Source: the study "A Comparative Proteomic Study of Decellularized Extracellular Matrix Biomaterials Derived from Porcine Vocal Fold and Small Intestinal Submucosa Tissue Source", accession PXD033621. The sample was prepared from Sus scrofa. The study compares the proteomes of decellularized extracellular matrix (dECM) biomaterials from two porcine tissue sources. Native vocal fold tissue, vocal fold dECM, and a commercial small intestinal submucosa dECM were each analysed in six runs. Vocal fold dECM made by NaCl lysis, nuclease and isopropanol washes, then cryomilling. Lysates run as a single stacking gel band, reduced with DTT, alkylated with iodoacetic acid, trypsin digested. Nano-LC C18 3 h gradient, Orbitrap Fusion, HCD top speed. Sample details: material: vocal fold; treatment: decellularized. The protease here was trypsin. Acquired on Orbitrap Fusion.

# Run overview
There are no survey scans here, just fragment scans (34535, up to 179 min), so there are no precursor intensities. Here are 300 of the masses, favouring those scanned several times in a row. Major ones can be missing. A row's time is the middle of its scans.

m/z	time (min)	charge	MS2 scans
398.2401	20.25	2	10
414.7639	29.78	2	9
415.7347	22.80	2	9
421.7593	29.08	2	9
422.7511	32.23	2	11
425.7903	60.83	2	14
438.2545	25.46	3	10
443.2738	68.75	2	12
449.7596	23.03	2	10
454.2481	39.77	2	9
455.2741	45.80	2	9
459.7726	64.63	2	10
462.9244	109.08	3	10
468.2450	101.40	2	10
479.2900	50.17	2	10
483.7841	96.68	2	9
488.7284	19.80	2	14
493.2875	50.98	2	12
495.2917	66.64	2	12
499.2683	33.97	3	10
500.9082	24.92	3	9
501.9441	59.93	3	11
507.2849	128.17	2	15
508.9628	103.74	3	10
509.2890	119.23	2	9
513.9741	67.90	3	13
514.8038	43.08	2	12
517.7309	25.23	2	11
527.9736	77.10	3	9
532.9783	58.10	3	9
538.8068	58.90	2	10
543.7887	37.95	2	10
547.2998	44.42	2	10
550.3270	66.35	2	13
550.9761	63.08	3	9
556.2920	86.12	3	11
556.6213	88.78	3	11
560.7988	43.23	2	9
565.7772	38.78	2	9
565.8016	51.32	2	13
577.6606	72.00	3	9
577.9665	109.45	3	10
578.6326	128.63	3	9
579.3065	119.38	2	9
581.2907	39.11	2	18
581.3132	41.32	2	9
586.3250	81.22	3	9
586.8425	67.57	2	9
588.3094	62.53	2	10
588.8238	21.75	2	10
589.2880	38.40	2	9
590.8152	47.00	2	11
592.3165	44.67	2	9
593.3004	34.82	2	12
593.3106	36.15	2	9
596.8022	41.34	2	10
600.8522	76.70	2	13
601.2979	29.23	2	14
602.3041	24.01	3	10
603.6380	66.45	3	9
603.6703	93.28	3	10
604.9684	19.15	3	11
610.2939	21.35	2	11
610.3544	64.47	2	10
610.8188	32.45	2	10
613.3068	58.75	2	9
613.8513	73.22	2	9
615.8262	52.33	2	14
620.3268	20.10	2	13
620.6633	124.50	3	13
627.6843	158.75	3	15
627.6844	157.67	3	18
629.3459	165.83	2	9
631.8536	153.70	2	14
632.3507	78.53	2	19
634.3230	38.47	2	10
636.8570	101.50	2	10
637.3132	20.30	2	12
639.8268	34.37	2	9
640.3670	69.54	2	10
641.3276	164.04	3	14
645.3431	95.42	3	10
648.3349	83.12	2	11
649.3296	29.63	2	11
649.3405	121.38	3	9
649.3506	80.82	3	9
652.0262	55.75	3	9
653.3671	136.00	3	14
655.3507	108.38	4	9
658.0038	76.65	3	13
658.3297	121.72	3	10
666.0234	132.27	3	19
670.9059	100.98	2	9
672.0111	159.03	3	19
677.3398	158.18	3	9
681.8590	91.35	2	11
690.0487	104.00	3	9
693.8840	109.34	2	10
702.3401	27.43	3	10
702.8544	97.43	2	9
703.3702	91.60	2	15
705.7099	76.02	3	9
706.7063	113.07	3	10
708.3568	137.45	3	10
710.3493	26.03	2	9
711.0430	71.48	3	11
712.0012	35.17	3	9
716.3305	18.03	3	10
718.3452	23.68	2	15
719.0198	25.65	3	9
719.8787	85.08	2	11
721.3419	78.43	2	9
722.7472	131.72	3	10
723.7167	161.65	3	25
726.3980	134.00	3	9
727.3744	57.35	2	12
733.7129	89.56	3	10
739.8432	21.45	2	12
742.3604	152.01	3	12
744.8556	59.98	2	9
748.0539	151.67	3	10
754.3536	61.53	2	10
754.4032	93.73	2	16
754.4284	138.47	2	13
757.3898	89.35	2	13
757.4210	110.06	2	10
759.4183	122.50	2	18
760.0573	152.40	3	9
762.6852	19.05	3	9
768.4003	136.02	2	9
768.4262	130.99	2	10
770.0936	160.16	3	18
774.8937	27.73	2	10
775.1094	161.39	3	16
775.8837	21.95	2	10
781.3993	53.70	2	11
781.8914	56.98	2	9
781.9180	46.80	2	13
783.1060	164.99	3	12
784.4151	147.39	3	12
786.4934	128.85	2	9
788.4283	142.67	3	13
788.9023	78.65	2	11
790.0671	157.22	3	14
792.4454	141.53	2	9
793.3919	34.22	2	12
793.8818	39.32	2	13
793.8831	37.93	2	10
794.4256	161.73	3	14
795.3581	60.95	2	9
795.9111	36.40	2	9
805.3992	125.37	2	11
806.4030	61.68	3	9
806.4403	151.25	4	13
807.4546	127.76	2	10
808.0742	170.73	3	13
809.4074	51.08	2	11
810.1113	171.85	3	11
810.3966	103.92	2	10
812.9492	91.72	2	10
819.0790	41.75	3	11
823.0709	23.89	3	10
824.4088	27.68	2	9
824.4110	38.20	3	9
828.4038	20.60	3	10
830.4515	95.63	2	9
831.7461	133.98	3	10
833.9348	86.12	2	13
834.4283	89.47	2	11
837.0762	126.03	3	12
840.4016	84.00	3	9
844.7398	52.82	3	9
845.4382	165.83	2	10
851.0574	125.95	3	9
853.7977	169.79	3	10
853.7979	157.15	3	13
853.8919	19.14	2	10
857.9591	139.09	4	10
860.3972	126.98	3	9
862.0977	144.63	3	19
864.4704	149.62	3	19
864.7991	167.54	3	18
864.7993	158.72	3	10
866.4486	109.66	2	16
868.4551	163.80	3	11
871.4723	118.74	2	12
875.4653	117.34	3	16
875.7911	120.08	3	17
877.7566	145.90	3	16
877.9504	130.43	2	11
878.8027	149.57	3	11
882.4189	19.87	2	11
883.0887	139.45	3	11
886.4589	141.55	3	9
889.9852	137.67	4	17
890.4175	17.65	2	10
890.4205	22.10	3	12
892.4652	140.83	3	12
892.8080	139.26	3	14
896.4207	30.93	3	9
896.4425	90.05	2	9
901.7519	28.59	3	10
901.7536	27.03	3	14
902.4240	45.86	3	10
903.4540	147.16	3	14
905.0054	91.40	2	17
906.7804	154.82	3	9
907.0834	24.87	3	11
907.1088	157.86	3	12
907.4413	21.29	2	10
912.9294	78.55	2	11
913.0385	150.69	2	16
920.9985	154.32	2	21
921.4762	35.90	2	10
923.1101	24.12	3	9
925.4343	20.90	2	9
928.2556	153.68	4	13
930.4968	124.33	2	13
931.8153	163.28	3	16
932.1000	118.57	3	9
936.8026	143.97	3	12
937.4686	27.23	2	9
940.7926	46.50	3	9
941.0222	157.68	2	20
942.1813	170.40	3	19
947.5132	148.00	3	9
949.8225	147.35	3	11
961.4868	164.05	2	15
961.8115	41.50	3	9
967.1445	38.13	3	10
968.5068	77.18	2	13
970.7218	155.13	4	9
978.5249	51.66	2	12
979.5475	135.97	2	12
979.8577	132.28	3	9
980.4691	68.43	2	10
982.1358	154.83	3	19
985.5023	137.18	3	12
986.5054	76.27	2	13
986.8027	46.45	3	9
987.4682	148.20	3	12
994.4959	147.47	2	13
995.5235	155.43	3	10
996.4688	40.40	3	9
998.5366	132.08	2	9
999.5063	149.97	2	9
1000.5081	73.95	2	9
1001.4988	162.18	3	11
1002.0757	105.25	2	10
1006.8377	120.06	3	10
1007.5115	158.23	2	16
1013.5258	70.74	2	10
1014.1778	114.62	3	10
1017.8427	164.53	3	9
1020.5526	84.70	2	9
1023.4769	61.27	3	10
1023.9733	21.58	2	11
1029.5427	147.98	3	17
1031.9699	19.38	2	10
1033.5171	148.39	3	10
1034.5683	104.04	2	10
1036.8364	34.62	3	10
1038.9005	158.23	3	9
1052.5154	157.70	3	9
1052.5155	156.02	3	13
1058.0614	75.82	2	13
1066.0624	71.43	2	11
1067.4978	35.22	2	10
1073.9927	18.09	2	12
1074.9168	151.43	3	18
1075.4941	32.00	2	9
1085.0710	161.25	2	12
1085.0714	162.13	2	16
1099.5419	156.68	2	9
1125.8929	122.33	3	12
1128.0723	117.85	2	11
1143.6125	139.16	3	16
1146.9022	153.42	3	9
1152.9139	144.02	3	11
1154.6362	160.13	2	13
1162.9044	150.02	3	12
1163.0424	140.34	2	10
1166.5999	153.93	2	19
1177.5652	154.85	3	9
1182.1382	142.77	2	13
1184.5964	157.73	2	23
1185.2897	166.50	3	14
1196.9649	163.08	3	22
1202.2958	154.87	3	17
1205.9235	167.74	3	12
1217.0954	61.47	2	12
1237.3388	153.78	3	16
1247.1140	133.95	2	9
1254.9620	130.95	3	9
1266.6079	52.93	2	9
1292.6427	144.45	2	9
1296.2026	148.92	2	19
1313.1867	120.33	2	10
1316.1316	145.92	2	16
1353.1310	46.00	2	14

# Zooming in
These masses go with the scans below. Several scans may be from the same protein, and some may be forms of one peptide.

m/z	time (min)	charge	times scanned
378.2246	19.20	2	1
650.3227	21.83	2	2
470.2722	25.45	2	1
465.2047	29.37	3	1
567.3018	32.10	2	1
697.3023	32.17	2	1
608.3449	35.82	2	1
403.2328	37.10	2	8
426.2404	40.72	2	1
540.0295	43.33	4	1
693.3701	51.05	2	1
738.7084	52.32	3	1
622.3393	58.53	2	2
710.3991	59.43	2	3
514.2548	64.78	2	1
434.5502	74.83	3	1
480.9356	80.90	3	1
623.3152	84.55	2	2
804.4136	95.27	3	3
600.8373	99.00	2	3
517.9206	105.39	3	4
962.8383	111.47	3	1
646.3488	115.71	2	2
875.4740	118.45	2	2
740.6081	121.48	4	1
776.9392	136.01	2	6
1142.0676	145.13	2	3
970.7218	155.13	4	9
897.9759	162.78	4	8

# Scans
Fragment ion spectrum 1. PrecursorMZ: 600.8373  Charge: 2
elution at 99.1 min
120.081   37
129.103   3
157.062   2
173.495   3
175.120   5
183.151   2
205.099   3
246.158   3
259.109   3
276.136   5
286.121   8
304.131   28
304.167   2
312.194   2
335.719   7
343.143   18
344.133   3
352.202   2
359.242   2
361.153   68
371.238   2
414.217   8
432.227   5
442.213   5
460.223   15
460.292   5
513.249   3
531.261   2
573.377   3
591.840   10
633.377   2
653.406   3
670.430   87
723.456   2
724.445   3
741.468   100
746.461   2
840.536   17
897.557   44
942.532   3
Ions assigned: 120.081 = F immonium, 157.062 = b1+, 175.120 = y1+, 205.099 = internal-FG, 246.158 = y2+, 276.136 = a2+, 286.121 = b2-H2O+, 304.131 = b2+, 304.167 = internal-FGV, 312.194 = internal-PLT, 335.719 = y6++, 343.143 = b3-H2O+, 359.242 = y3+, 361.153 = b3+, 371.238 = y7++, 432.227 = a4+, 442.213 = b4-H2O+, 460.223 = b4+, 460.292 = y4+, 513.249 = b5-H2O+, 531.261 = b5+, 573.377 = y5+, 591.840 = precursor-H2O++, 653.406 = y6-NH3+, 670.430 = y6+, 723.456 = y7-H2O+, 724.445 = y7-NH3+, 741.468 = y7+, 840.536 = y8+, 897.557 = y9+
Best hit: [Formyl]-QFGVAPLTIAR, probability 85%
Protein: Collagen alpha-3(VI) chain (COL6A3, A0A8D1N6W3)

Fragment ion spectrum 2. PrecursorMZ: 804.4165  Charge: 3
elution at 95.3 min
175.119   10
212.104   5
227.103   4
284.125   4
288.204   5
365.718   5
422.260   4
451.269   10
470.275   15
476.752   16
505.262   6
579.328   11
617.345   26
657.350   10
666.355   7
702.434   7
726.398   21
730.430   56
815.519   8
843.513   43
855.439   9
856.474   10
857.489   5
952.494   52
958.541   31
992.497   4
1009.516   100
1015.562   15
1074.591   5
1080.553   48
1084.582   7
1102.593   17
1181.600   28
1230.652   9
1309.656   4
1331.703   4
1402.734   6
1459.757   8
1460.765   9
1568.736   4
Ions assigned: 175.119 = y1+, 227.103 = internal-PE, 284.125 = internal-GPE, 288.204 = y2+, 365.718 = b6++, 422.260 = b7++, 451.269 = y3+, 470.275 = b4+, 476.752 = y7++, 505.262 = y8++, 579.328 = y4+, 617.345 = b5+, 657.350 = b12-H2O++, 666.355 = b12++, 702.434 = a6+, 726.398 = y5+, 730.430 = b6+, 815.519 = a7+, 843.513 = b7+, 855.439 = y6+, 952.494 = y7+, 958.541 = b8+, 992.497 = y8-NH3+, 1009.516 = y8+, 1015.562 = b9+, 1080.553 = y9+, 1084.582 = b10-H2O+, 1102.593 = b10+, 1181.600 = y10+, 1230.652 = b11+, 1309.656 = y11+, 1331.703 = b12+, 1402.734 = b13+, 1459.757 = b14+, 1460.765 = b14+ 13C, 1568.736 = y14+
Best hit: RDVVFLIDGSQTAGPEFQYIR, probability 99%
Protein: Collagen alpha-3(VI) chain (COL6A3, A0A8D1N6W3)

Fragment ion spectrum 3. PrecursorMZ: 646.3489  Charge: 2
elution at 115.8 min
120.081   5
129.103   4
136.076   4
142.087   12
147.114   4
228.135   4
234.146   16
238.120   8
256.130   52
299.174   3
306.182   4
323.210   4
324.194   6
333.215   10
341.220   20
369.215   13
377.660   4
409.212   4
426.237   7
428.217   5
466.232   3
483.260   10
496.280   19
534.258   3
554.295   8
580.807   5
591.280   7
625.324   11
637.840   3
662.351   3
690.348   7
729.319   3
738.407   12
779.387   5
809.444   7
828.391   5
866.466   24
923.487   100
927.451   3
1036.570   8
Ions assigned: 129.103 = y1-H2O+, 136.076 = Y immonium, 142.087 = b1+, 147.114 = y1+, 228.135 = a2+, 234.146 = y2+, 238.120 = b2-H2O+, 256.130 = b2+, 299.174 = internal-IGGA, 333.215 = y3+, 341.220 = a3+, 369.215 = b3+, 409.212 = b4-NH3+, 426.237 = b4+, 466.232 = b5-NH3+, 483.260 = b5+, 496.280 = y4+, 554.295 = b6+, 625.324 = y5+, 637.840 = precursor-NH3++, 738.407 = y6+, 809.444 = y7+, 866.466 = y8+, 923.487 = y9+, 1036.570 = y10+
Best hit: [Formyl]-INIGGALEYVSK, probability 85%
Protein: Collagen alpha-3(VI) chain (COL6A3, A0A8D1N6W3)

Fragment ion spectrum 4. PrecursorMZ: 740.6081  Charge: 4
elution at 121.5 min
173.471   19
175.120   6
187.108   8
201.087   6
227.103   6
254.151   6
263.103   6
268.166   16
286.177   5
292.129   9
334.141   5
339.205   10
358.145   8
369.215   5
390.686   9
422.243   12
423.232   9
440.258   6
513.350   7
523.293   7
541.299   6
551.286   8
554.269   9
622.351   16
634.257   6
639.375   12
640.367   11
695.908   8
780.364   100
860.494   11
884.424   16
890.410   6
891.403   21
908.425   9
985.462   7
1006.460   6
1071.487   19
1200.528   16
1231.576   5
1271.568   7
Ions assigned: 187.108 = b2+, 201.087 = internal-EA, 227.103 = internal-PE, 254.151 = internal-GPV, 263.103 = internal-FD, 268.166 = b3-H2O+, 286.177 = b3+, 292.129 = internal-YQ, 334.141 = internal-AFD, 358.145 = internal-PEM, 390.686 = y6++, 422.243 = internal-PAGPV, 423.232 = y3+, 551.286 = internal-PAGPVE, 554.269 = y4+, 634.257 = internal-PEMFE, 640.367 = b7-H2O+, 780.364 = y6+, 890.410 = y7-H2O+, 891.403 = y7-NH3+, 908.425 = y7+, 1071.487 = y8+, 1200.528 = y9+, 1271.568 = y10+
Best hit: VSVVATTPAGPVEAFDFAEYQPEMFEK, probability 90%
Protein: Collagen alpha-3(VI) chain (COL6A3, A0A8D1N6W3)

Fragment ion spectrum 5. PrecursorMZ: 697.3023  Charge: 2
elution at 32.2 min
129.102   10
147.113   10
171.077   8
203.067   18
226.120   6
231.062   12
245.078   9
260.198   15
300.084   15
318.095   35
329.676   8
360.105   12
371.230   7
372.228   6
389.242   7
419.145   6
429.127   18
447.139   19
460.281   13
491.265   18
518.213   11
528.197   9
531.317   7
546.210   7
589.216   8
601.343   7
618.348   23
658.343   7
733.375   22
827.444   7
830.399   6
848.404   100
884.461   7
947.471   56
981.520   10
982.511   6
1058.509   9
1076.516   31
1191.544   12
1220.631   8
Ions assigned: 129.102 = y1-H2O+, 147.113 = y1+, 203.067 = b2+, 231.062 = internal-DD, 245.078 = internal-DE, 260.198 = y2+, 300.084 = b3-H2O+, 318.095 = b3+, 360.105 = internal-DDE, 371.230 = y3-H2O+, 389.242 = y3+, 419.145 = a4+, 429.127 = b4-H2O+, 447.139 = b4+, 460.281 = y4+, 518.213 = a5+, 528.197 = b5-H2O+, 531.317 = y5+, 546.210 = b5+, 618.348 = y6+, 733.375 = y7+, 830.399 = y8-H2O+, 848.404 = y8+, 947.471 = y9+, 1058.509 = y10-H2O+, 1076.516 = y10+, 1191.544 = y11+
Best hit: SDDEVDDSAAELK, probability 99%
Protein: Collagen alpha-3(VI) chain (COL6A3, A0A8D1N6W3)

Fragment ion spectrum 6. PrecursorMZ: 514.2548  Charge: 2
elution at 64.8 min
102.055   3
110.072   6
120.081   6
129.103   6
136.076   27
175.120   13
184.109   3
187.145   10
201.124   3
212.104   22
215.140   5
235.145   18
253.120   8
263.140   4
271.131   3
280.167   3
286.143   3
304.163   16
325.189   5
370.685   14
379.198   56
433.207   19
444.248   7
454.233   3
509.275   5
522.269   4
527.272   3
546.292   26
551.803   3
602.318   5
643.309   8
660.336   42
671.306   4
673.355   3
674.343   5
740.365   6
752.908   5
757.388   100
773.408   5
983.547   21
Ions assigned: 102.055 = E immonium, 175.120 = y1+, 184.109 = internal-PN-CO, 212.104 = internal-PN, 253.120 = b2-H2O+, 271.131 = b2+, 304.163 = y2+, 325.189 = internal-LPN, 370.685 = y6-NH3++, 379.198 = y6++, 433.207 = y3+, 454.233 = internal-PNIE, 546.292 = y4+, 643.309 = y5-NH3+, 660.336 = y5+, 740.365 = y6-NH3+, 757.388 = y6+
Best hit: [Formyl]-ELPNIEER, probability 80%
Protein: Collagen alpha-3(VI) chain (COL6A3, A0A8D1N6W3), if the peptide is right

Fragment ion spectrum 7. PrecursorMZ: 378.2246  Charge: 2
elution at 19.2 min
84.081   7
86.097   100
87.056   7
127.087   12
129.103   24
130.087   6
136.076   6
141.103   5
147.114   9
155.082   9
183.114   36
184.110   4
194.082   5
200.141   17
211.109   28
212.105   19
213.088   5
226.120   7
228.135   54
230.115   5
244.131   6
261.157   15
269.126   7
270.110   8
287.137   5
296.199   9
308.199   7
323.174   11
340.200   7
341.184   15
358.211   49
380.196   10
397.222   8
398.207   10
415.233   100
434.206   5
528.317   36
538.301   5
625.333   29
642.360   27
Ions assigned: 84.081 = K-NH3 immonium, 86.097 = L/I immonium, 87.056 = N immonium, 127.087 = internal-GP-CO, 129.103 = y1-H2O+, 130.087 = y1-NH3+, 147.114 = y1+, 155.082 = internal-GP, 184.110 = internal-PN-CO, 200.141 = a2+, 211.109 = b2-NH3+, 212.105 = internal-PN, 228.135 = b2+, 244.131 = y2-NH3+, 261.157 = y2+, 269.126 = internal-GPN, 340.200 = y3-H2O+, 341.184 = y3-NH3+, 358.211 = y3+, 397.222 = y4-H2O+, 398.207 = y4-NH3+, 415.233 = y4+, 528.317 = y5+, 625.333 = y6-NH3+, 642.360 = y6+
Best hit: LNIGPNK, probability 99%
Protein: Collagen alpha-3(VI) chain (COL6A3, A0A8D1N6W3)

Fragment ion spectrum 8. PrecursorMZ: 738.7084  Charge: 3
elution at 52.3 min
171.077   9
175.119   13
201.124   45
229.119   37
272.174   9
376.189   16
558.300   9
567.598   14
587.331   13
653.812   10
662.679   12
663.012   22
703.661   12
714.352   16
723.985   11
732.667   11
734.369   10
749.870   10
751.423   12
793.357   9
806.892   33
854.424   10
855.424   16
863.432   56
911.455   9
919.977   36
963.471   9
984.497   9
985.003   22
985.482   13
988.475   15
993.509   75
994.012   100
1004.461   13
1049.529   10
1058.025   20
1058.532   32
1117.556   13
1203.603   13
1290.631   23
Ions assigned: nothing assigned
Best hit: unassigned

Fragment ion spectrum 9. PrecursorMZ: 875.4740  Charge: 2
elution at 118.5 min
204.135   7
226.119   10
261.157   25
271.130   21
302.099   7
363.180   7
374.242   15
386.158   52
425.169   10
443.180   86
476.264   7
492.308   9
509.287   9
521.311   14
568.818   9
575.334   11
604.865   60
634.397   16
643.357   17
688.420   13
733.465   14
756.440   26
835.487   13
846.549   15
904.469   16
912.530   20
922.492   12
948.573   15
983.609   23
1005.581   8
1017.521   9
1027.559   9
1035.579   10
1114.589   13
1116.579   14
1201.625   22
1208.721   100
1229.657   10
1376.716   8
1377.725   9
Ions assigned: 204.135 = y2+, 226.119 = internal-PQ, 261.157 = y3+, 271.130 = b2+, 302.099 = internal-EDG, 363.180 = internal-PQH, 374.242 = y4+, 386.158 = b3+, 425.169 = b4-H2O+, 443.180 = b4+, 476.264 = internal-PQHL, 492.308 = y9++, 521.311 = y5+, 575.334 = internal-PQHLV, 604.865 = y11++, 634.397 = y6+, 688.420 = internal-PQHLVL, 733.465 = y7+, 846.549 = y8+, 983.609 = y9+, 1116.579 = b10+, 1208.721 = y11+, 1229.657 = b11+
Best hit: [Formyl]-IEDGVPQHLVLFLGGK, probability 90%
Protein: Collagen alpha-3(VI) chain (COL6A3, A0A8D1N6W3)

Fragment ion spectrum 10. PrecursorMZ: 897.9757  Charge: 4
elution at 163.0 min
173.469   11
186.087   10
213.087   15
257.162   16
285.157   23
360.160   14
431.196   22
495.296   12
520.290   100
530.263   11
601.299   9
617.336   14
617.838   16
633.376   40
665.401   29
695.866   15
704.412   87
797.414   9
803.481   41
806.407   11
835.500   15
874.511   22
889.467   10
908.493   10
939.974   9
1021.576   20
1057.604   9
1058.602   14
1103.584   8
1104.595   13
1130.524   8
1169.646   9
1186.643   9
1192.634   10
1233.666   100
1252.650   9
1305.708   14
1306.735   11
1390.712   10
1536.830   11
Ions assigned: 186.087 = b3+, 213.087 = internal-PD, 257.162 = a4+, 285.157 = b4+, 431.196 = internal-PDFA, 495.296 = b6+, 520.290 = y4+, 530.263 = internal-PDFAV, 601.299 = internal-PDFAVA, 617.336 = y11++, 617.838 = y11++ 13C, 633.376 = y5+, 665.401 = b8+, 704.412 = y6+, 803.481 = y7+, 835.500 = b10+, 874.511 = y8+, 1021.576 = y9+, 1192.634 = b14+, 1233.666 = y11+, 1305.708 = b15+
Best hit: GGAVPIGIGIGNADITEMQTISFIPDFAVAIPTFR, probability 90%
Protein: Collagen alpha-3(VI) chain (COL6A3, A0A8D1N6W3)

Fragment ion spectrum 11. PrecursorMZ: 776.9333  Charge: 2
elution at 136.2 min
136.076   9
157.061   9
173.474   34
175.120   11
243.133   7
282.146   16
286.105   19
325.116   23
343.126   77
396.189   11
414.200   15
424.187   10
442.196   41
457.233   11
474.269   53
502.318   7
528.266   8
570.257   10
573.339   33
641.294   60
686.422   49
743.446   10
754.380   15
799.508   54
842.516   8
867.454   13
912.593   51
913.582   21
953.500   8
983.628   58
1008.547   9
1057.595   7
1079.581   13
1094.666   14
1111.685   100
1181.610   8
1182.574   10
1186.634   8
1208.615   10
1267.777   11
Ions assigned: 157.061 = b1+, 175.120 = y1+, 243.133 = internal-LE, 286.105 = b2+, 325.116 = b3-H2O+, 343.126 = b3+, 414.200 = a4+, 424.187 = b4-H2O+, 442.196 = b4+, 474.269 = y4+, 570.257 = b5+, 573.339 = y5+, 641.294 = b6+, 686.422 = y6+, 754.380 = b7+, 799.508 = y7+, 867.454 = b8+, 912.593 = y8+, 983.628 = y9+, 1094.666 = y10-NH3+, 1111.685 = y10+, 1267.777 = y12+
Best hit: [Formyl]-QEGVQALILVGLER, probability 90%
Protein: Collagen alpha-3(VI) chain (COL6A3, A0A8D1N6W3)

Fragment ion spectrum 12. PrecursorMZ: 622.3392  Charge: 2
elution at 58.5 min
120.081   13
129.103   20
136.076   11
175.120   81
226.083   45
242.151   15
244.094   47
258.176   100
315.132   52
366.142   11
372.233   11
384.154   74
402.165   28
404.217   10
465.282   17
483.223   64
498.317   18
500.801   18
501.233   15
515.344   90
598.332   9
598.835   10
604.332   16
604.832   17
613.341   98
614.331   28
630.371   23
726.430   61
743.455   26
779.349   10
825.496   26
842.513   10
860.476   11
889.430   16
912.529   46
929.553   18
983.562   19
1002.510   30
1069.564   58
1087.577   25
Ions assigned: 175.120 = y1+, 226.083 = b2-H2O+, 244.094 = b2+, 315.132 = b3+, 372.233 = y6++, 384.154 = b4-H2O+, 402.165 = b4+, 465.282 = y8++, 483.223 = b5-H2O+, 498.317 = y4-NH3+, 500.801 = y9++, 501.233 = b5+, 515.344 = y4+, 613.341 = precursor-H2O++, 630.371 = y5+, 726.430 = y6-NH3+, 743.455 = y6+, 825.496 = y7-NH3+, 912.529 = y8-NH3+, 929.553 = y8+, 983.562 = y9-NH3+, 1069.564 = b10+
Best hit: [Formyl]-SQASVLDAIRR, probability 90%
Protein: Collagen alpha-3(VI) chain (COL6A3, A0A8D1N6W3)

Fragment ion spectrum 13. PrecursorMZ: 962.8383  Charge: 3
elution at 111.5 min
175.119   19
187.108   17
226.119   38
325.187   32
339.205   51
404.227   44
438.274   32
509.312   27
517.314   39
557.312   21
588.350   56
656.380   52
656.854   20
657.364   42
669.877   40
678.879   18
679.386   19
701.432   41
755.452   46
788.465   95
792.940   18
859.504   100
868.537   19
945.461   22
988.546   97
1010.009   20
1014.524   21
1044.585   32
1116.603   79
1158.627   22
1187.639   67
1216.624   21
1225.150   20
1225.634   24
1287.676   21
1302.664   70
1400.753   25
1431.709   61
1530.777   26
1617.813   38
Ions assigned: 175.119 = y1+, 187.108 = internal-SV, 226.119 = internal-PQ, 325.187 = b3+, 339.205 = internal-PQI, 404.227 = y3+, 438.274 = b4+, 509.312 = b5+, 517.314 = y4+, 557.312 = internal-PQIAF, 588.350 = y5+, 656.380 = b6+, 669.877 = b13-H2O++, 678.879 = b13++, 679.386 = b13++ 13C, 701.432 = y6+, 755.452 = b7+, 788.465 = y7+, 792.940 = b15++, 859.504 = y8+, 868.537 = b8+, 988.546 = y9+, 1010.009 = y19++, 1014.524 = b19++, 1116.603 = y10+, 1187.639 = y11+, 1216.624 = y23-NH3++, 1225.150 = y23++, 1302.664 = y12+, 1431.709 = y13+, 1530.777 = y14+, 1617.813 = y15+
Best hit: VPQIAFVITGGK[Carboxymethyl]SVEDAQEASLALTQR, probability 35%
Protein: Collagen alpha-3(VI) chain (COL6A3, A0A8D1N6W3), if the peptide is right

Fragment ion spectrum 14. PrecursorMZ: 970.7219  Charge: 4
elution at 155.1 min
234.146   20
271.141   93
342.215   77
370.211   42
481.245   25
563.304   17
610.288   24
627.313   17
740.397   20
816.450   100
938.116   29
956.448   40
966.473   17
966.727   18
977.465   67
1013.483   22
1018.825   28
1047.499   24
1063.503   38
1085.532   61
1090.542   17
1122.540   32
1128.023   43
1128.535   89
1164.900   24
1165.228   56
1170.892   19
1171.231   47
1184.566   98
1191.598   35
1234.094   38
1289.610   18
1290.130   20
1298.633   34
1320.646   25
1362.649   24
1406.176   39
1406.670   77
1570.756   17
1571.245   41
Ions assigned: 234.146 = y2+, 271.141 = b3+, 342.215 = a4+, 370.211 = b4+, 481.245 = b5-NH3+, 563.304 = y5+, 610.288 = b6-NH3+, 627.313 = b6+, 740.397 = b7+, 816.450 = y8+, 956.448 = y17++, 966.473 = precursor-NH3++++, 966.727 = precursor-NH3++++ 13C, 977.465 = y9+, 1047.499 = y28+++, 1063.503 = y19++, 1090.542 = y10+, 1128.023 = y20++, 1170.892 = y31+++, 1171.231 = y31+++ 13C, 1184.566 = y21++, 1191.598 = y11+, 1234.094 = y22++, 1289.610 = y23-NH3++, 1320.646 = y12+, 1362.649 = y24++, 1406.176 = y25++, 1406.670 = y25++ 13C, 1570.756 = y28++, 1571.245 = y28++ 13C
Best hit: VGNVQELSELSEQVLETLHDAMHETLC[Carboxymethyl]PGVTDISK, probability 99%
Protein: Collagen alpha-3(VI) chain (COL6A3, A0A8D1N6W3)

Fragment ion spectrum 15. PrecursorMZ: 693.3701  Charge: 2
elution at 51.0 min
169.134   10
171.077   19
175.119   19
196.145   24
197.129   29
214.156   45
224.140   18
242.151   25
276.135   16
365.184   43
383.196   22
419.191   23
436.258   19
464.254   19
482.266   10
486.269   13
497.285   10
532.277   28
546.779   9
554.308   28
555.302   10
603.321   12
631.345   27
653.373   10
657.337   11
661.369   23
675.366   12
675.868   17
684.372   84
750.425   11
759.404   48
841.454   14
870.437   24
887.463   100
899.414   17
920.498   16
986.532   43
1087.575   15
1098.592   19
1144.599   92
Ions assigned: 175.119 = y1+, 214.156 = a2+, 224.140 = b2-H2O+, 242.151 = b2+, 383.196 = b4-NH3+, 419.191 = y3+, 482.266 = b5-NH3+, 532.277 = y4+, 631.345 = y5+, 684.372 = precursor-H2O++, 759.404 = y6+, 870.437 = y7-NH3+, 887.463 = y7+, 986.532 = y8+, 1087.575 = y9+, 1144.599 = y10+
Best hit: QLGTVQQVIS[Formyl]ER, probability 90%
Protein: Collagen alpha-3(VI) chain (COL6A3, A0A8D1N6W3)

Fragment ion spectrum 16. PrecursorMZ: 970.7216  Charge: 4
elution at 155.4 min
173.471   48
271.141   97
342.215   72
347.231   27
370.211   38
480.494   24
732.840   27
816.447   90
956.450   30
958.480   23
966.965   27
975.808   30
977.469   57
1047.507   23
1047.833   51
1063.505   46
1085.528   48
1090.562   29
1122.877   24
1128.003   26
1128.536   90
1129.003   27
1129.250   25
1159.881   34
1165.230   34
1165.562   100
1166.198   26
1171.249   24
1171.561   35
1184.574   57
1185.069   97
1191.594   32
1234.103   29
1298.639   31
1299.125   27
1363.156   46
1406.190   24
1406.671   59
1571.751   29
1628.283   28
Same precursor as scan 14 and at about the same time. The peaks in common include that scan's y10+, y11+, y19++, y20++, y21++, y22++, y25++ and y28+++.
Ions assigned: 271.141 = b3+, 342.215 = a4+, 347.231 = y3+, 370.211 = b4+, 816.447 = y8+, 956.450 = b9+, 977.469 = y9+, 1047.507 = y28+++, 1047.833 = y28+++ 13C, 1063.505 = y19++, 1090.562 = y10+, 1128.003 = y20++, 1184.574 = y21++, 1185.069 = y21++ 13C, 1191.594 = y11+, 1234.103 = y22++, 1406.190 = y25++
Best hit: VGNVQELSELSEQVLETLHDAMHETLC[Carboxymethyl]PGVTDISK, probability 90%
Protein: Collagen alpha-3(VI) chain (COL6A3, A0A8D1N6W3)

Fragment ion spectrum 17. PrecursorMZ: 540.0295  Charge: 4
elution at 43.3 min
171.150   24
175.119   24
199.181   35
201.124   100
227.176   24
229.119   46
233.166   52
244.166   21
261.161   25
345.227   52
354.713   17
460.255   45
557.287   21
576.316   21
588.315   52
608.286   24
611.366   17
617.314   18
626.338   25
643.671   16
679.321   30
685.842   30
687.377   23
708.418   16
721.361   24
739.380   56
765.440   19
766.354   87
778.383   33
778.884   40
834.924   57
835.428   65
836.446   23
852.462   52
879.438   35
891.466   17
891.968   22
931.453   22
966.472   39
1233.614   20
Ions assigned: 175.119 = y1+, 199.181 = internal-LL-CO, 201.124 = a2+, 227.176 = internal-LL, 229.119 = b2+, 233.166 = internal-FL-CO, 261.161 = internal-FL, 345.227 = y3+, 460.255 = y4+, 588.315 = y5+, 617.314 = y11++, 643.671 = y17+++, 685.842 = y12++, 687.377 = y6+, 721.361 = y13++, 778.383 = y14++, 778.884 = y14++ 13C, 834.924 = y15++, 835.428 = y15++ 13C, 891.466 = y16++, 891.968 = y16++ 13C, 931.453 = y8+, 1233.614 = y11+
Best hit: VEFLLNAHSSKDEVQN[Deamidated]AVR, probability 99%
Protein: Collagen alpha-3(VI) chain (COL6A3, A0A8D1N6W3)

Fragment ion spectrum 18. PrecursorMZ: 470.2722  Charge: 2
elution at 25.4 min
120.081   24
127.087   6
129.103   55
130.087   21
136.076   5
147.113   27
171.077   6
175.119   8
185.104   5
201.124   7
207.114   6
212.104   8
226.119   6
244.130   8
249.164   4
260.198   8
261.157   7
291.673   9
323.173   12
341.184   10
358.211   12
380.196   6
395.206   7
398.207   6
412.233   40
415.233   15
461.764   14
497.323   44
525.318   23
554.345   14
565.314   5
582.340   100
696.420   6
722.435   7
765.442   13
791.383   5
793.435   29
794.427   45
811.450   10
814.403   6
Compared with scan 7, this peptide measures about 184.10 Da heavier. Recurring here: that scan's y1+, y2+, y3+ and y4+. Moved by the same mass: that scan's b2+ to 412.233 (b3+ here).
Ions assigned: 129.103 = y1-H2O+, 130.087 = y1-NH3+, 147.113 = y1+, 185.104 = b1+, 212.104 = internal-PN, 244.130 = y2-NH3+, 261.157 = y2+, 291.673 = b5++, 341.184 = y3-NH3+, 358.211 = y3+, 395.206 = b3-NH3+, 398.207 = y4-NH3+, 412.233 = b3+, 415.233 = y4+, 461.764 = precursor-NH3++, 497.323 = a4+, 525.318 = b4+, 554.345 = a5+, 565.314 = b5-NH3+, 582.340 = b5+, 765.442 = a7+, 793.435 = b7+
Best hit: [Formyl]-RLNIGPNK, probability 90%
Protein: Collagen alpha-3(VI) chain (COL6A3, A0A8D1N6W3)

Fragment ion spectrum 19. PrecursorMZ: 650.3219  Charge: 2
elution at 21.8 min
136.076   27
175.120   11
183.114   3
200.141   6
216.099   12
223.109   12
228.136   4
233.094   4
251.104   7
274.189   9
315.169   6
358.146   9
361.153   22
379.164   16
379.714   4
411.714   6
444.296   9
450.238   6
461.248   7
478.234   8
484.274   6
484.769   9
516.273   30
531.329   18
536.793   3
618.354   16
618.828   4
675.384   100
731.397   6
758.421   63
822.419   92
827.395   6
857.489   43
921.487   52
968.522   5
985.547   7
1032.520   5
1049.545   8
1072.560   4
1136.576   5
Ions assigned: 136.076 = Y immonium, 175.120 = y1+, 200.141 = internal-QV-CO, 216.099 = internal-SQ, 223.109 = a2+, 228.136 = internal-QV, 233.094 = b2-H2O+, 251.104 = b2+, 274.189 = y2+, 315.169 = internal-SQV, 361.153 = b3-H2O+, 379.164 = b3+, 379.714 = y8-CH4SO++, 411.714 = y8++, 444.296 = y4+, 450.238 = a4+, 461.248 = y9++, 478.234 = b4+, 516.273 = y10-H2O++, 531.329 = y5+, 675.384 = y7+, 758.421 = y8-CH4SO+, 822.419 = y8+, 857.489 = y9-CH4SO+, 921.487 = y9+, 985.547 = y10-CH4SO+, 1032.520 = y10-NH3+, 1049.545 = y10+, 1136.576 = y11+
Best hit: YSQVM[Oxidation]GSSGIVR, probability 99%
Protein: Collagen alpha-3(VI) chain (COL6A3, A0A8D1N6W3)

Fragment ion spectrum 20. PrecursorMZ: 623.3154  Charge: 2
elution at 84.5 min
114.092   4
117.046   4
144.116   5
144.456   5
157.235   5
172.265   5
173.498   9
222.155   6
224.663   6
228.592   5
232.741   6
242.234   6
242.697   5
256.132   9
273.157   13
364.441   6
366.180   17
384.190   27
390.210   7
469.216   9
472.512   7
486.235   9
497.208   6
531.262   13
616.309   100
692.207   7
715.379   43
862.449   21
Ions assigned: 114.092 = a1+, 256.132 = b2+, 366.180 = b3-H2O+, 384.190 = b3+, 390.210 = y4+, 531.262 = b4+, 616.309 = y6+, 715.379 = y7+, 862.449 = y8+
Best hit: [Formyl]-LNQFVPEAGSR, probability 90%
Protein: Collagen alpha-3(VI) chain (COL6A3, A0A8D1N6W3)

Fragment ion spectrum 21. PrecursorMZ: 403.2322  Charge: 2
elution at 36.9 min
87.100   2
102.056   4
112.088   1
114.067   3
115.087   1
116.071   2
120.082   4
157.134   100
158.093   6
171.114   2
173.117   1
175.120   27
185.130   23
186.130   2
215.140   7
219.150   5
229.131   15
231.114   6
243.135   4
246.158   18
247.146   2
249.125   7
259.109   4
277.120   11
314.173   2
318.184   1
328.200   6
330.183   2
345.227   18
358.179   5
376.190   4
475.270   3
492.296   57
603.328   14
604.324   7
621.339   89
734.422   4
Ions assigned: 102.056 = E immonium, 112.088 = R-NH3 immonium, 120.082 = F immonium, 157.134 = a2+, 158.093 = y1-NH3+, 171.114 = internal-VA, 175.120 = y1+, 185.130 = b2+, 215.140 = internal-LE-CO, 219.150 = internal-FV-CO, 229.131 = y2-NH3+, 243.135 = internal-LE, 246.158 = y2+, 247.146 = internal-FV, 249.125 = internal-EF-CO, 259.109 = internal-EF-H2O, 277.120 = internal-EF, 314.173 = b3+, 318.184 = internal-FVA, 328.200 = y3-NH3+, 345.227 = y3+, 358.179 = internal-EFV-H2O, 376.190 = internal-EFV, 475.270 = y4-NH3+, 492.296 = y4+, 603.328 = y5-H2O+, 621.339 = y5+, 734.422 = y6+
Best hit: ALEFVAR, probability 99%
Protein: Collagen alpha-3(VI) chain (COL6A3, A0A8D1N6W3)

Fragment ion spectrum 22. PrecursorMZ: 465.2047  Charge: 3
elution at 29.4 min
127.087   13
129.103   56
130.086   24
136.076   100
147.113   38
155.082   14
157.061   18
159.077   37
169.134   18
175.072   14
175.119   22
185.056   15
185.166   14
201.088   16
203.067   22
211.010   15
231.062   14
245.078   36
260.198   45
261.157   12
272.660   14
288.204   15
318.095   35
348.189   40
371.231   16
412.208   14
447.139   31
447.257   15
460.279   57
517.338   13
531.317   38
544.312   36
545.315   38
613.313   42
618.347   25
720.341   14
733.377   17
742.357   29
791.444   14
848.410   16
The same neutral mass as scan 5, at another charge, but 3 min earlier. Recurring here: scan 5's b4+, y1+, y2+, y4+, y5+, y6+, y7+ and y8+.
Ions assigned: 129.103 = y1-H2O+, 130.086 = y1-NH3+, 147.113 = y1+, 175.072 = a2+, 185.056 = b2-H2O+, 203.067 = b2+, 260.198 = y2+, 318.095 = b3+, 371.231 = y3-H2O+, 447.139 = b4+, 460.279 = y4+, 531.317 = y5+, 618.347 = y6+, 733.377 = y7+, 848.410 = y8+
Best hit: SDDEVDDSAAELK, probability 99%
Protein: Collagen alpha-3(VI) chain (COL6A3, A0A8D1N6W3)
Further peaks fit a co-eluting peptide: YKVEYYPVSGGK, charge 3, m/z 463.91; its peaks: 261.157 = y3+, 348.189 = y4+, 447.257 = y5+, 544.312 = y6+

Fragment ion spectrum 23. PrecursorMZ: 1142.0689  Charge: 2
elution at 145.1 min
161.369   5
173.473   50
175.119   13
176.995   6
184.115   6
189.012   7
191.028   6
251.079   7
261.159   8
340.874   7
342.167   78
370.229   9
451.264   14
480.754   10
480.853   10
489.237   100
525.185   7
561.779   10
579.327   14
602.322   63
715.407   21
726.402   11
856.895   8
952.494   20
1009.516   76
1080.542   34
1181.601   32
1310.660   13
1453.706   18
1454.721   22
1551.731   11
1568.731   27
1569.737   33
Against scan 2, the neutral mass is about 128.10 Da lighter. Shared peaks include scan 2's y3+, y4+, y5+, y7+, y8+, y9+, y10+ and y14+. Shifted by that mass: scan 2's b4+ to 342.167 (b3+ here), b5+ to 489.237 (b4+ here), b6+ to 602.322 (b5+ here), b7+ to 715.407 (b6+ here).
Ions assigned: 175.119 = y1+, 261.159 = internal-FL, 342.167 = b3+, 451.264 = y3+, 489.237 = b4+, 579.327 = y4+, 602.322 = b5+, 715.407 = b6+, 726.402 = y5+, 952.494 = y7+, 1009.516 = y8+, 1080.542 = y9+, 1181.601 = y10+, 1453.706 = y13+, 1454.721 = y13+ 13C, 1551.731 = y14-NH3+, 1568.731 = y14+, 1569.737 = y14+ 13C
Best hit: [Formyl]-DVVFLIDGSQTAGPEFQYIR, probability 90%
Protein: Collagen alpha-3(VI) chain (COL6A3, A0A8D1N6W3)

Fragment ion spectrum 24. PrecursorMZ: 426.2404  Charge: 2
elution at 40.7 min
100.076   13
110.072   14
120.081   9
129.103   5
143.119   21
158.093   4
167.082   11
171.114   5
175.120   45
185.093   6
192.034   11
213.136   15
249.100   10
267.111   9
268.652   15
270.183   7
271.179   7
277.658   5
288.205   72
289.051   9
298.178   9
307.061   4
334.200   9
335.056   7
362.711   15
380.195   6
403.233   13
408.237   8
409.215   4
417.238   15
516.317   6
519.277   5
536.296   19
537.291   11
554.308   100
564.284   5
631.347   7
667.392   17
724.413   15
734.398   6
Ions assigned: 100.076 = a1+, 110.072 = H immonium, 143.119 = internal-GL-CO, 158.093 = y1-NH3+, 167.082 = b2-H2O+, 171.114 = internal-GL, 175.120 = y1+, 185.093 = b2+, 249.100 = internal-EH-H2O, 267.111 = internal-EH, 268.652 = y4-H2O++, 270.183 = a3+, 271.179 = y2-NH3+, 277.658 = y4++, 288.205 = y2+, 298.178 = b3+, 334.200 = y5++, 362.711 = y6++, 380.195 = internal-LEH, 408.237 = y3-NH3+, 417.238 = precursor-H2O++, 536.296 = y4-H2O+, 554.308 = y4+, 564.284 = b5+, 667.392 = y5+, 724.413 = y6+
Best hit: [Formyl]-VGLEHLR, probability 90%
Protein: Collagen alpha-3(VI) chain (COL6A3, A0A8D1N6W3)

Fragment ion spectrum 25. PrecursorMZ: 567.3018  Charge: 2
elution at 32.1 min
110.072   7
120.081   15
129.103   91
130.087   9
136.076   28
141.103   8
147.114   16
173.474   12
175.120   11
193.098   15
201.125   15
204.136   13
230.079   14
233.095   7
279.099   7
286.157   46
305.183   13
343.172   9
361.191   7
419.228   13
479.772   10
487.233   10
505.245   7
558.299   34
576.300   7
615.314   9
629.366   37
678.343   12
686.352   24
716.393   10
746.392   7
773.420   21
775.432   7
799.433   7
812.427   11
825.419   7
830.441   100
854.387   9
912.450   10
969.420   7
Ions assigned: 120.081 = F immonium, 129.103 = y1-H2O+, 130.087 = y1-NH3+, 147.114 = y1+, 204.136 = y2+, 286.157 = b2-H2O+, 305.183 = y3+, 361.191 = b3+, 419.228 = y4+, 479.772 = y10++, 487.233 = b5-H2O+, 505.245 = b5+, 558.299 = precursor-H2O++, 629.366 = y6+, 716.393 = y7+, 773.420 = y8+, 812.427 = y9-H2O+, 830.441 = y9+
Best hit: [Formyl]-FKGGSPLNTGK, probability 90%
Protein: Collagen alpha-3(VI) chain (COL6A3, A0A8D1N6W3)

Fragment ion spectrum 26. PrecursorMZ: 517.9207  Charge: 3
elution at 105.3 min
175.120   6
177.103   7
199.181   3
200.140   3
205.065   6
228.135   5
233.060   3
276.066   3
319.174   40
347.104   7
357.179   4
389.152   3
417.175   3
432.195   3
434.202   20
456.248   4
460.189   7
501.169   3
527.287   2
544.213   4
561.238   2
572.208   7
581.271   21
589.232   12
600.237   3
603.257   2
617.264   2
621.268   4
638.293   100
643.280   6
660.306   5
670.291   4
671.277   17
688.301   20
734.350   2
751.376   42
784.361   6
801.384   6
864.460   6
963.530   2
Ions assigned: 175.120 = y1+, 200.140 = internal-NL-CO, 205.065 = a2+, 228.135 = internal-NL, 233.060 = b2+, 276.066 = internal-C[Carboxymethyl]N, 319.174 = y3+, 347.104 = b3+, 357.179 = internal-NLE, 389.152 = internal-C[Carboxymethyl]NL, 417.175 = y4-NH3+, 432.195 = a4+, 434.202 = y4+, 456.248 = internal-NLEV, 460.189 = b4+, 561.238 = a5+, 572.208 = b5-NH3+, 581.271 = y5+, 589.232 = b5+, 621.268 = y6-NH3+, 638.293 = y6+, 660.306 = a6+, 670.291 = b6-H2O+, 671.277 = b6-NH3+, 688.301 = b6+, 734.350 = y7-NH3+, 751.376 = y7+, 784.361 = b7-NH3+, 801.384 = b7+, 864.460 = y8+, 963.530 = y9+
Best hit: AC[Carboxymethyl]NLEVILGFDGSR, probability 99%
Protein: Collagen alpha-3(VI) chain (COL6A3, A0A8D1N6W3)

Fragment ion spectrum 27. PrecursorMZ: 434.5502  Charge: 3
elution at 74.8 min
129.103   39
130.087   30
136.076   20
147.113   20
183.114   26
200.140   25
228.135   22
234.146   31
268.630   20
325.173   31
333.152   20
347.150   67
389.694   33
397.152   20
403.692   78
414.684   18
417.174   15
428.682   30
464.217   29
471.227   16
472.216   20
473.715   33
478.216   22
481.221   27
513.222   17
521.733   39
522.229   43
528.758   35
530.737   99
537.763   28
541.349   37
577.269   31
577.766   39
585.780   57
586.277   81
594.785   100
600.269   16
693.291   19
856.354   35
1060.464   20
Ions assigned: 129.103 = y1-H2O+, 130.087 = y1-NH3+, 136.076 = Y immonium, 147.113 = y1+, 200.140 = a2+, 228.135 = b2+, 234.146 = y2+, 472.216 = y9-H2O++, 481.221 = y9++, 528.758 = y10-H2O++, 537.763 = y10++, 585.780 = y11-H2O++, 586.277 = y11-NH3++, 594.785 = y11++
Best hit: INIGGALEYVSK, carrying a calcium ion in place of two protons (+37.947 Da) at an undetermined site, probability 40%
Protein: Collagen alpha-3(VI) chain (COL6A3, A0A8D1N6W3), if the peptide is right

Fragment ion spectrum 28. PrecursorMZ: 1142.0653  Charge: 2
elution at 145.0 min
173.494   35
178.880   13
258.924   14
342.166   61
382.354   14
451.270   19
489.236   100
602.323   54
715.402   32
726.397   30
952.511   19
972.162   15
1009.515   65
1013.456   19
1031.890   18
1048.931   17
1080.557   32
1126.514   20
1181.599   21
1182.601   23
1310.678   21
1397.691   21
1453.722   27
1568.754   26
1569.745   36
The same precursor as scan 23 and at about the same time. The peaks in common include that scan's b6+, y3+, y5+, y8+, y9+, y10+, y13+ and y14+.
Ions assigned: 342.166 = b3+, 451.270 = y3+, 489.236 = b4+, 602.323 = b5+, 715.402 = b6+, 726.397 = y5+, 1009.515 = y8+, 1080.557 = y9+, 1181.599 = y10+, 1182.601 = y10+ 13C, 1453.722 = y13+, 1568.754 = y14+, 1569.745 = y14+ 13C
Best hit: [Formyl]-DVVFLIDGSQTAGPEFQYIR, probability 90%
Protein: Collagen alpha-3(VI) chain (COL6A3, A0A8D1N6W3)

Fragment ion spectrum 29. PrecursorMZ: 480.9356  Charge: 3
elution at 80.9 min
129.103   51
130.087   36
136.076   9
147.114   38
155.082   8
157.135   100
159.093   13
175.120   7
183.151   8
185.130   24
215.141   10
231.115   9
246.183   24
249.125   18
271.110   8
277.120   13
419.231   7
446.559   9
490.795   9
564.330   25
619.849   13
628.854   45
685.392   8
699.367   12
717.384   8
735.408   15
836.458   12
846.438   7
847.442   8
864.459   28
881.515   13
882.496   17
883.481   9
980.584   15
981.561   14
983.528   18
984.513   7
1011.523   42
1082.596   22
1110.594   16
Ions assigned: 129.103 = y1-H2O+, 130.087 = y1-NH3+, 147.114 = y1+, 157.135 = a2+, 185.130 = b2+, 246.183 = y2+, 249.125 = internal-EF-CO, 277.120 = internal-EF, 490.795 = y8++, 564.330 = y9++, 619.849 = y10-H2O++, 628.854 = y10++, 685.392 = y11++, 881.515 = y7+, 883.481 = b8-H2O+, 980.584 = y8+
Best hit: ALEFVARNFFVK, probability 99%
Protein: Collagen alpha-3(VI) chain (COL6A3, A0A8D1N6W3)

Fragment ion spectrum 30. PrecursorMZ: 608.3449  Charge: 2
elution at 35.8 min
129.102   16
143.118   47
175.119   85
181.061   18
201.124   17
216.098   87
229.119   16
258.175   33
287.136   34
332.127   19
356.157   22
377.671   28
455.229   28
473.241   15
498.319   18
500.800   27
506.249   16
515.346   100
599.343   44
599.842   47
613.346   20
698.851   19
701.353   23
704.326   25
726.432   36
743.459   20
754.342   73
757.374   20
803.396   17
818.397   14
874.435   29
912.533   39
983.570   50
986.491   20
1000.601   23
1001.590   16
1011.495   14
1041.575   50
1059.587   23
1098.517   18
Relative to scan 12, this peptide measures about 27.99 Da lighter. Shared peaks include that scan's y1+, y4+, y6+ and y9++. Moved by the same mass: scan 12's b3+ to 287.136, b5+ to 473.241, b10+ to 1041.575.
Ions assigned: 175.119 = y1+, 201.124 = internal-LD-CO, 216.098 = b2+, 229.119 = internal-LD, 287.136 = b3+, 356.157 = b4-H2O+, 455.229 = b5-H2O+, 473.241 = b5+, 498.319 = y4-NH3+, 500.800 = y9++, 515.346 = y4+, 599.343 = precursor-H2O++, 599.842 = precursor-NH3++, 613.346 = y5-NH3+, 701.353 = b7+, 726.432 = y6-NH3+, 743.459 = y6+, 912.533 = y8-NH3+, 983.570 = y9-NH3+, 1000.601 = y9+, 1041.575 = b10+
Best hit: SQASVLDAIRR, probability 99%
Protein: Collagen alpha-3(VI) chain (COL6A3, A0A8D1N6W3)
Further peaks fit a co-eluting peptide: GIEQAVQSHAVAEEEAR, charge 3, m/z 608.64; its peaks: 704.326 = y6+, 803.396 = y7+, 874.435 = y8+, 1011.495 = y9+

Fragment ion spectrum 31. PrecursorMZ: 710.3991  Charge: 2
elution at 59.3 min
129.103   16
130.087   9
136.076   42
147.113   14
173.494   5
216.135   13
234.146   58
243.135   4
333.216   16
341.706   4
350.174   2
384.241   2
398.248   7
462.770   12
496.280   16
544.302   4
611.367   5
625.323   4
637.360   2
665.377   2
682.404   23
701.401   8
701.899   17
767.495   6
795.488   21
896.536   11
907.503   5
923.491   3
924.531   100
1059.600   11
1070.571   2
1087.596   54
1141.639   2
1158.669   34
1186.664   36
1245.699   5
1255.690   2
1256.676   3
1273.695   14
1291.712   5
Compared with scan 3, the neutral mass is about 128.10 Da heavier. Recurring here: that scan's y1+, y2+, y3+, y4+, y5+ and y9+. Shifted by that mass: that scan's b2+ to 384.241 (b3+ here), b5+ to 611.367 (b6+ here), b6+ to 682.404 (b7+ here).
Ions assigned: 129.103 = y1-H2O+, 130.087 = y1-NH3+, 136.076 = Y immonium, 147.113 = y1+, 216.135 = y2-H2O+, 234.146 = y2+, 243.135 = internal-LE, 333.216 = y3+, 341.706 = b7++, 350.174 = internal-YVS, 384.241 = b3+, 398.248 = b8++, 462.770 = b9++, 496.280 = y4+, 544.302 = b10++, 611.367 = b6+, 625.323 = y5+, 665.377 = b7-NH3+, 682.404 = b7+, 701.401 = precursor-H2O++, 701.899 = precursor-NH3++, 767.495 = a8+, 795.488 = b8+, 896.536 = a9+, 907.503 = b9-NH3+, 923.491 = y9+, 924.531 = b9+, 1059.600 = a10+, 1070.571 = b10-NH3+, 1087.596 = b10+, 1158.669 = a11+, 1186.664 = b11+, 1245.699 = y12-H2O+, 1255.690 = b12-H2O+, 1256.676 = b12-NH3+, 1273.695 = b12+
Best hit: RINIGGALEYVSK, probability 99%
Protein: Collagen alpha-3(VI) chain (COL6A3, A0A8D1N6W3)

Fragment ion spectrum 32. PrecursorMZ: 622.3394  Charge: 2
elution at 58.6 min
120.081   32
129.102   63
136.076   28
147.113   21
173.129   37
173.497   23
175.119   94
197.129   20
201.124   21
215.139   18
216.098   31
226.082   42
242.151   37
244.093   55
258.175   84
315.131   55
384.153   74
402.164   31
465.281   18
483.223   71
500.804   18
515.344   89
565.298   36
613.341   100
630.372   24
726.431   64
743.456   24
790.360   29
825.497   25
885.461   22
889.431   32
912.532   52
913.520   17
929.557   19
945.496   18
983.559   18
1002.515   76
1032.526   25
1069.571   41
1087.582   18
Same precursor as scan 12 and at about the same time. Recurring here: that scan's b10+, y1+, y4+, y5+, y6+, y8+, y8++ and y9++.
Ions assigned: 175.119 = y1+, 216.098 = a2+, 226.082 = b2-H2O+, 244.093 = b2+, 315.131 = b3+, 384.153 = b4-H2O+, 402.164 = b4+, 465.281 = y8++, 483.223 = b5-H2O+, 500.804 = y9++, 515.344 = y4+, 613.341 = precursor-H2O++, 630.372 = y5+, 726.431 = y6-NH3+, 743.456 = y6+, 825.497 = y7-NH3+, 912.532 = y8-NH3+, 929.557 = y8+, 983.559 = y9-NH3+, 1069.571 = b10+
Best hit: [Formyl]-SQASVLDAIRR, probability 90%
Protein: Collagen alpha-3(VI) chain (COL6A3, A0A8D1N6W3)

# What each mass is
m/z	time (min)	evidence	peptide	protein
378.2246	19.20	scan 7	LNIGPNK	COL6A3
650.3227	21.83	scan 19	YSQVM[Oxidation]GSSGIVR	COL6A3
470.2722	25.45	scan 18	[Formyl]-RLNIGPNK	COL6A3
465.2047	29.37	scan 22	SDDEVDDSAAELK	COL6A3
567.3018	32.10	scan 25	[Formyl]-FKGGSPLNTGK	COL6A3
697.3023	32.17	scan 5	SDDEVDDSAAELK	COL6A3
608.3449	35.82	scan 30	SQASVLDAIRR	COL6A3
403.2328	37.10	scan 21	ALEFVAR	COL6A3
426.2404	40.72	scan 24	[Formyl]-VGLEHLR	COL6A3
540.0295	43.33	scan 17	VEFLLNAHSSKDEVQN[Deamidated]AVR	COL6A3
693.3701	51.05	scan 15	QLGTVQQVIS[Formyl]ER	COL6A3
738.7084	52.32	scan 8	no label	-
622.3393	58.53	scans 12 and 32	[Formyl]-SQASVLDAIRR	COL6A3
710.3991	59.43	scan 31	RINIGGALEYVSK	COL6A3
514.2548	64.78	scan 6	[Formyl]-ELPNIEER (uncertain)	COL6A3, if the peptide is right
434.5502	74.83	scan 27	INIGGALEYVSK and a calcium ion in place of two protons (+37.947 Da), position not fixed by the fragments (only a guess)	COL6A3, if the peptide is right
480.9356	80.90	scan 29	ALEFVARNFFVK	COL6A3
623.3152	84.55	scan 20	[Formyl]-LNQFVPEAGSR	COL6A3
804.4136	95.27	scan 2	RDVVFLIDGSQTAGPEFQYIR	COL6A3
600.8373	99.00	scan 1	[Formyl]-QFGVAPLTIAR	COL6A3
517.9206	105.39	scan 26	AC[Carboxymethyl]NLEVILGFDGSR	COL6A3
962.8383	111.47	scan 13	VPQIAFVITGGK[Carboxymethyl]SVEDAQEASLALTQR (only a guess)	COL6A3, if the peptide is right
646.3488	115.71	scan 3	[Formyl]-INIGGALEYVSK	COL6A3
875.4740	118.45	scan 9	[Formyl]-IEDGVPQHLVLFLGGK	COL6A3
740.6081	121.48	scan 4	VSVVATTPAGPVEAFDFAEYQPEMFEK	COL6A3
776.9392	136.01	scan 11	[Formyl]-QEGVQALILVGLER	COL6A3
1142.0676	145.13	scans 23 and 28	[Formyl]-DVVFLIDGSQTAGPEFQYIR	COL6A3
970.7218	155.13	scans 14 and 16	VGNVQELSELSEQVLETLHDAMHETLC[Carboxymethyl]PGVTDISK	COL6A3
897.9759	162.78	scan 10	GGAVPIGIGIGNADITEMQTISFIPDFAVAIPTFR	COL6A3

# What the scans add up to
- Scans 1, 2, 3, 4, 5, 7, 9, 10, 11, 12, 14, 15, 16, 17, 18, 19, 20, 21, 22, 23, 24, 25, 26, 28, 29, 30, 31 and 32: 23 peptides of Collagen alpha-3(VI) chain (COL6A3, A0A8D1N6W3). These scans cover residues 951-997, 1025-1045, 1075-1093, 1102-1114, 1141-1164, 1258-1265, 1288-1298, 1301-1323, 1329-1344, 1352-1363, 1514-1531, 1592-1640, 1680-1706 and 1764-1777 of its 2917 residues. Scans 6, 13 and 27 may belong here too.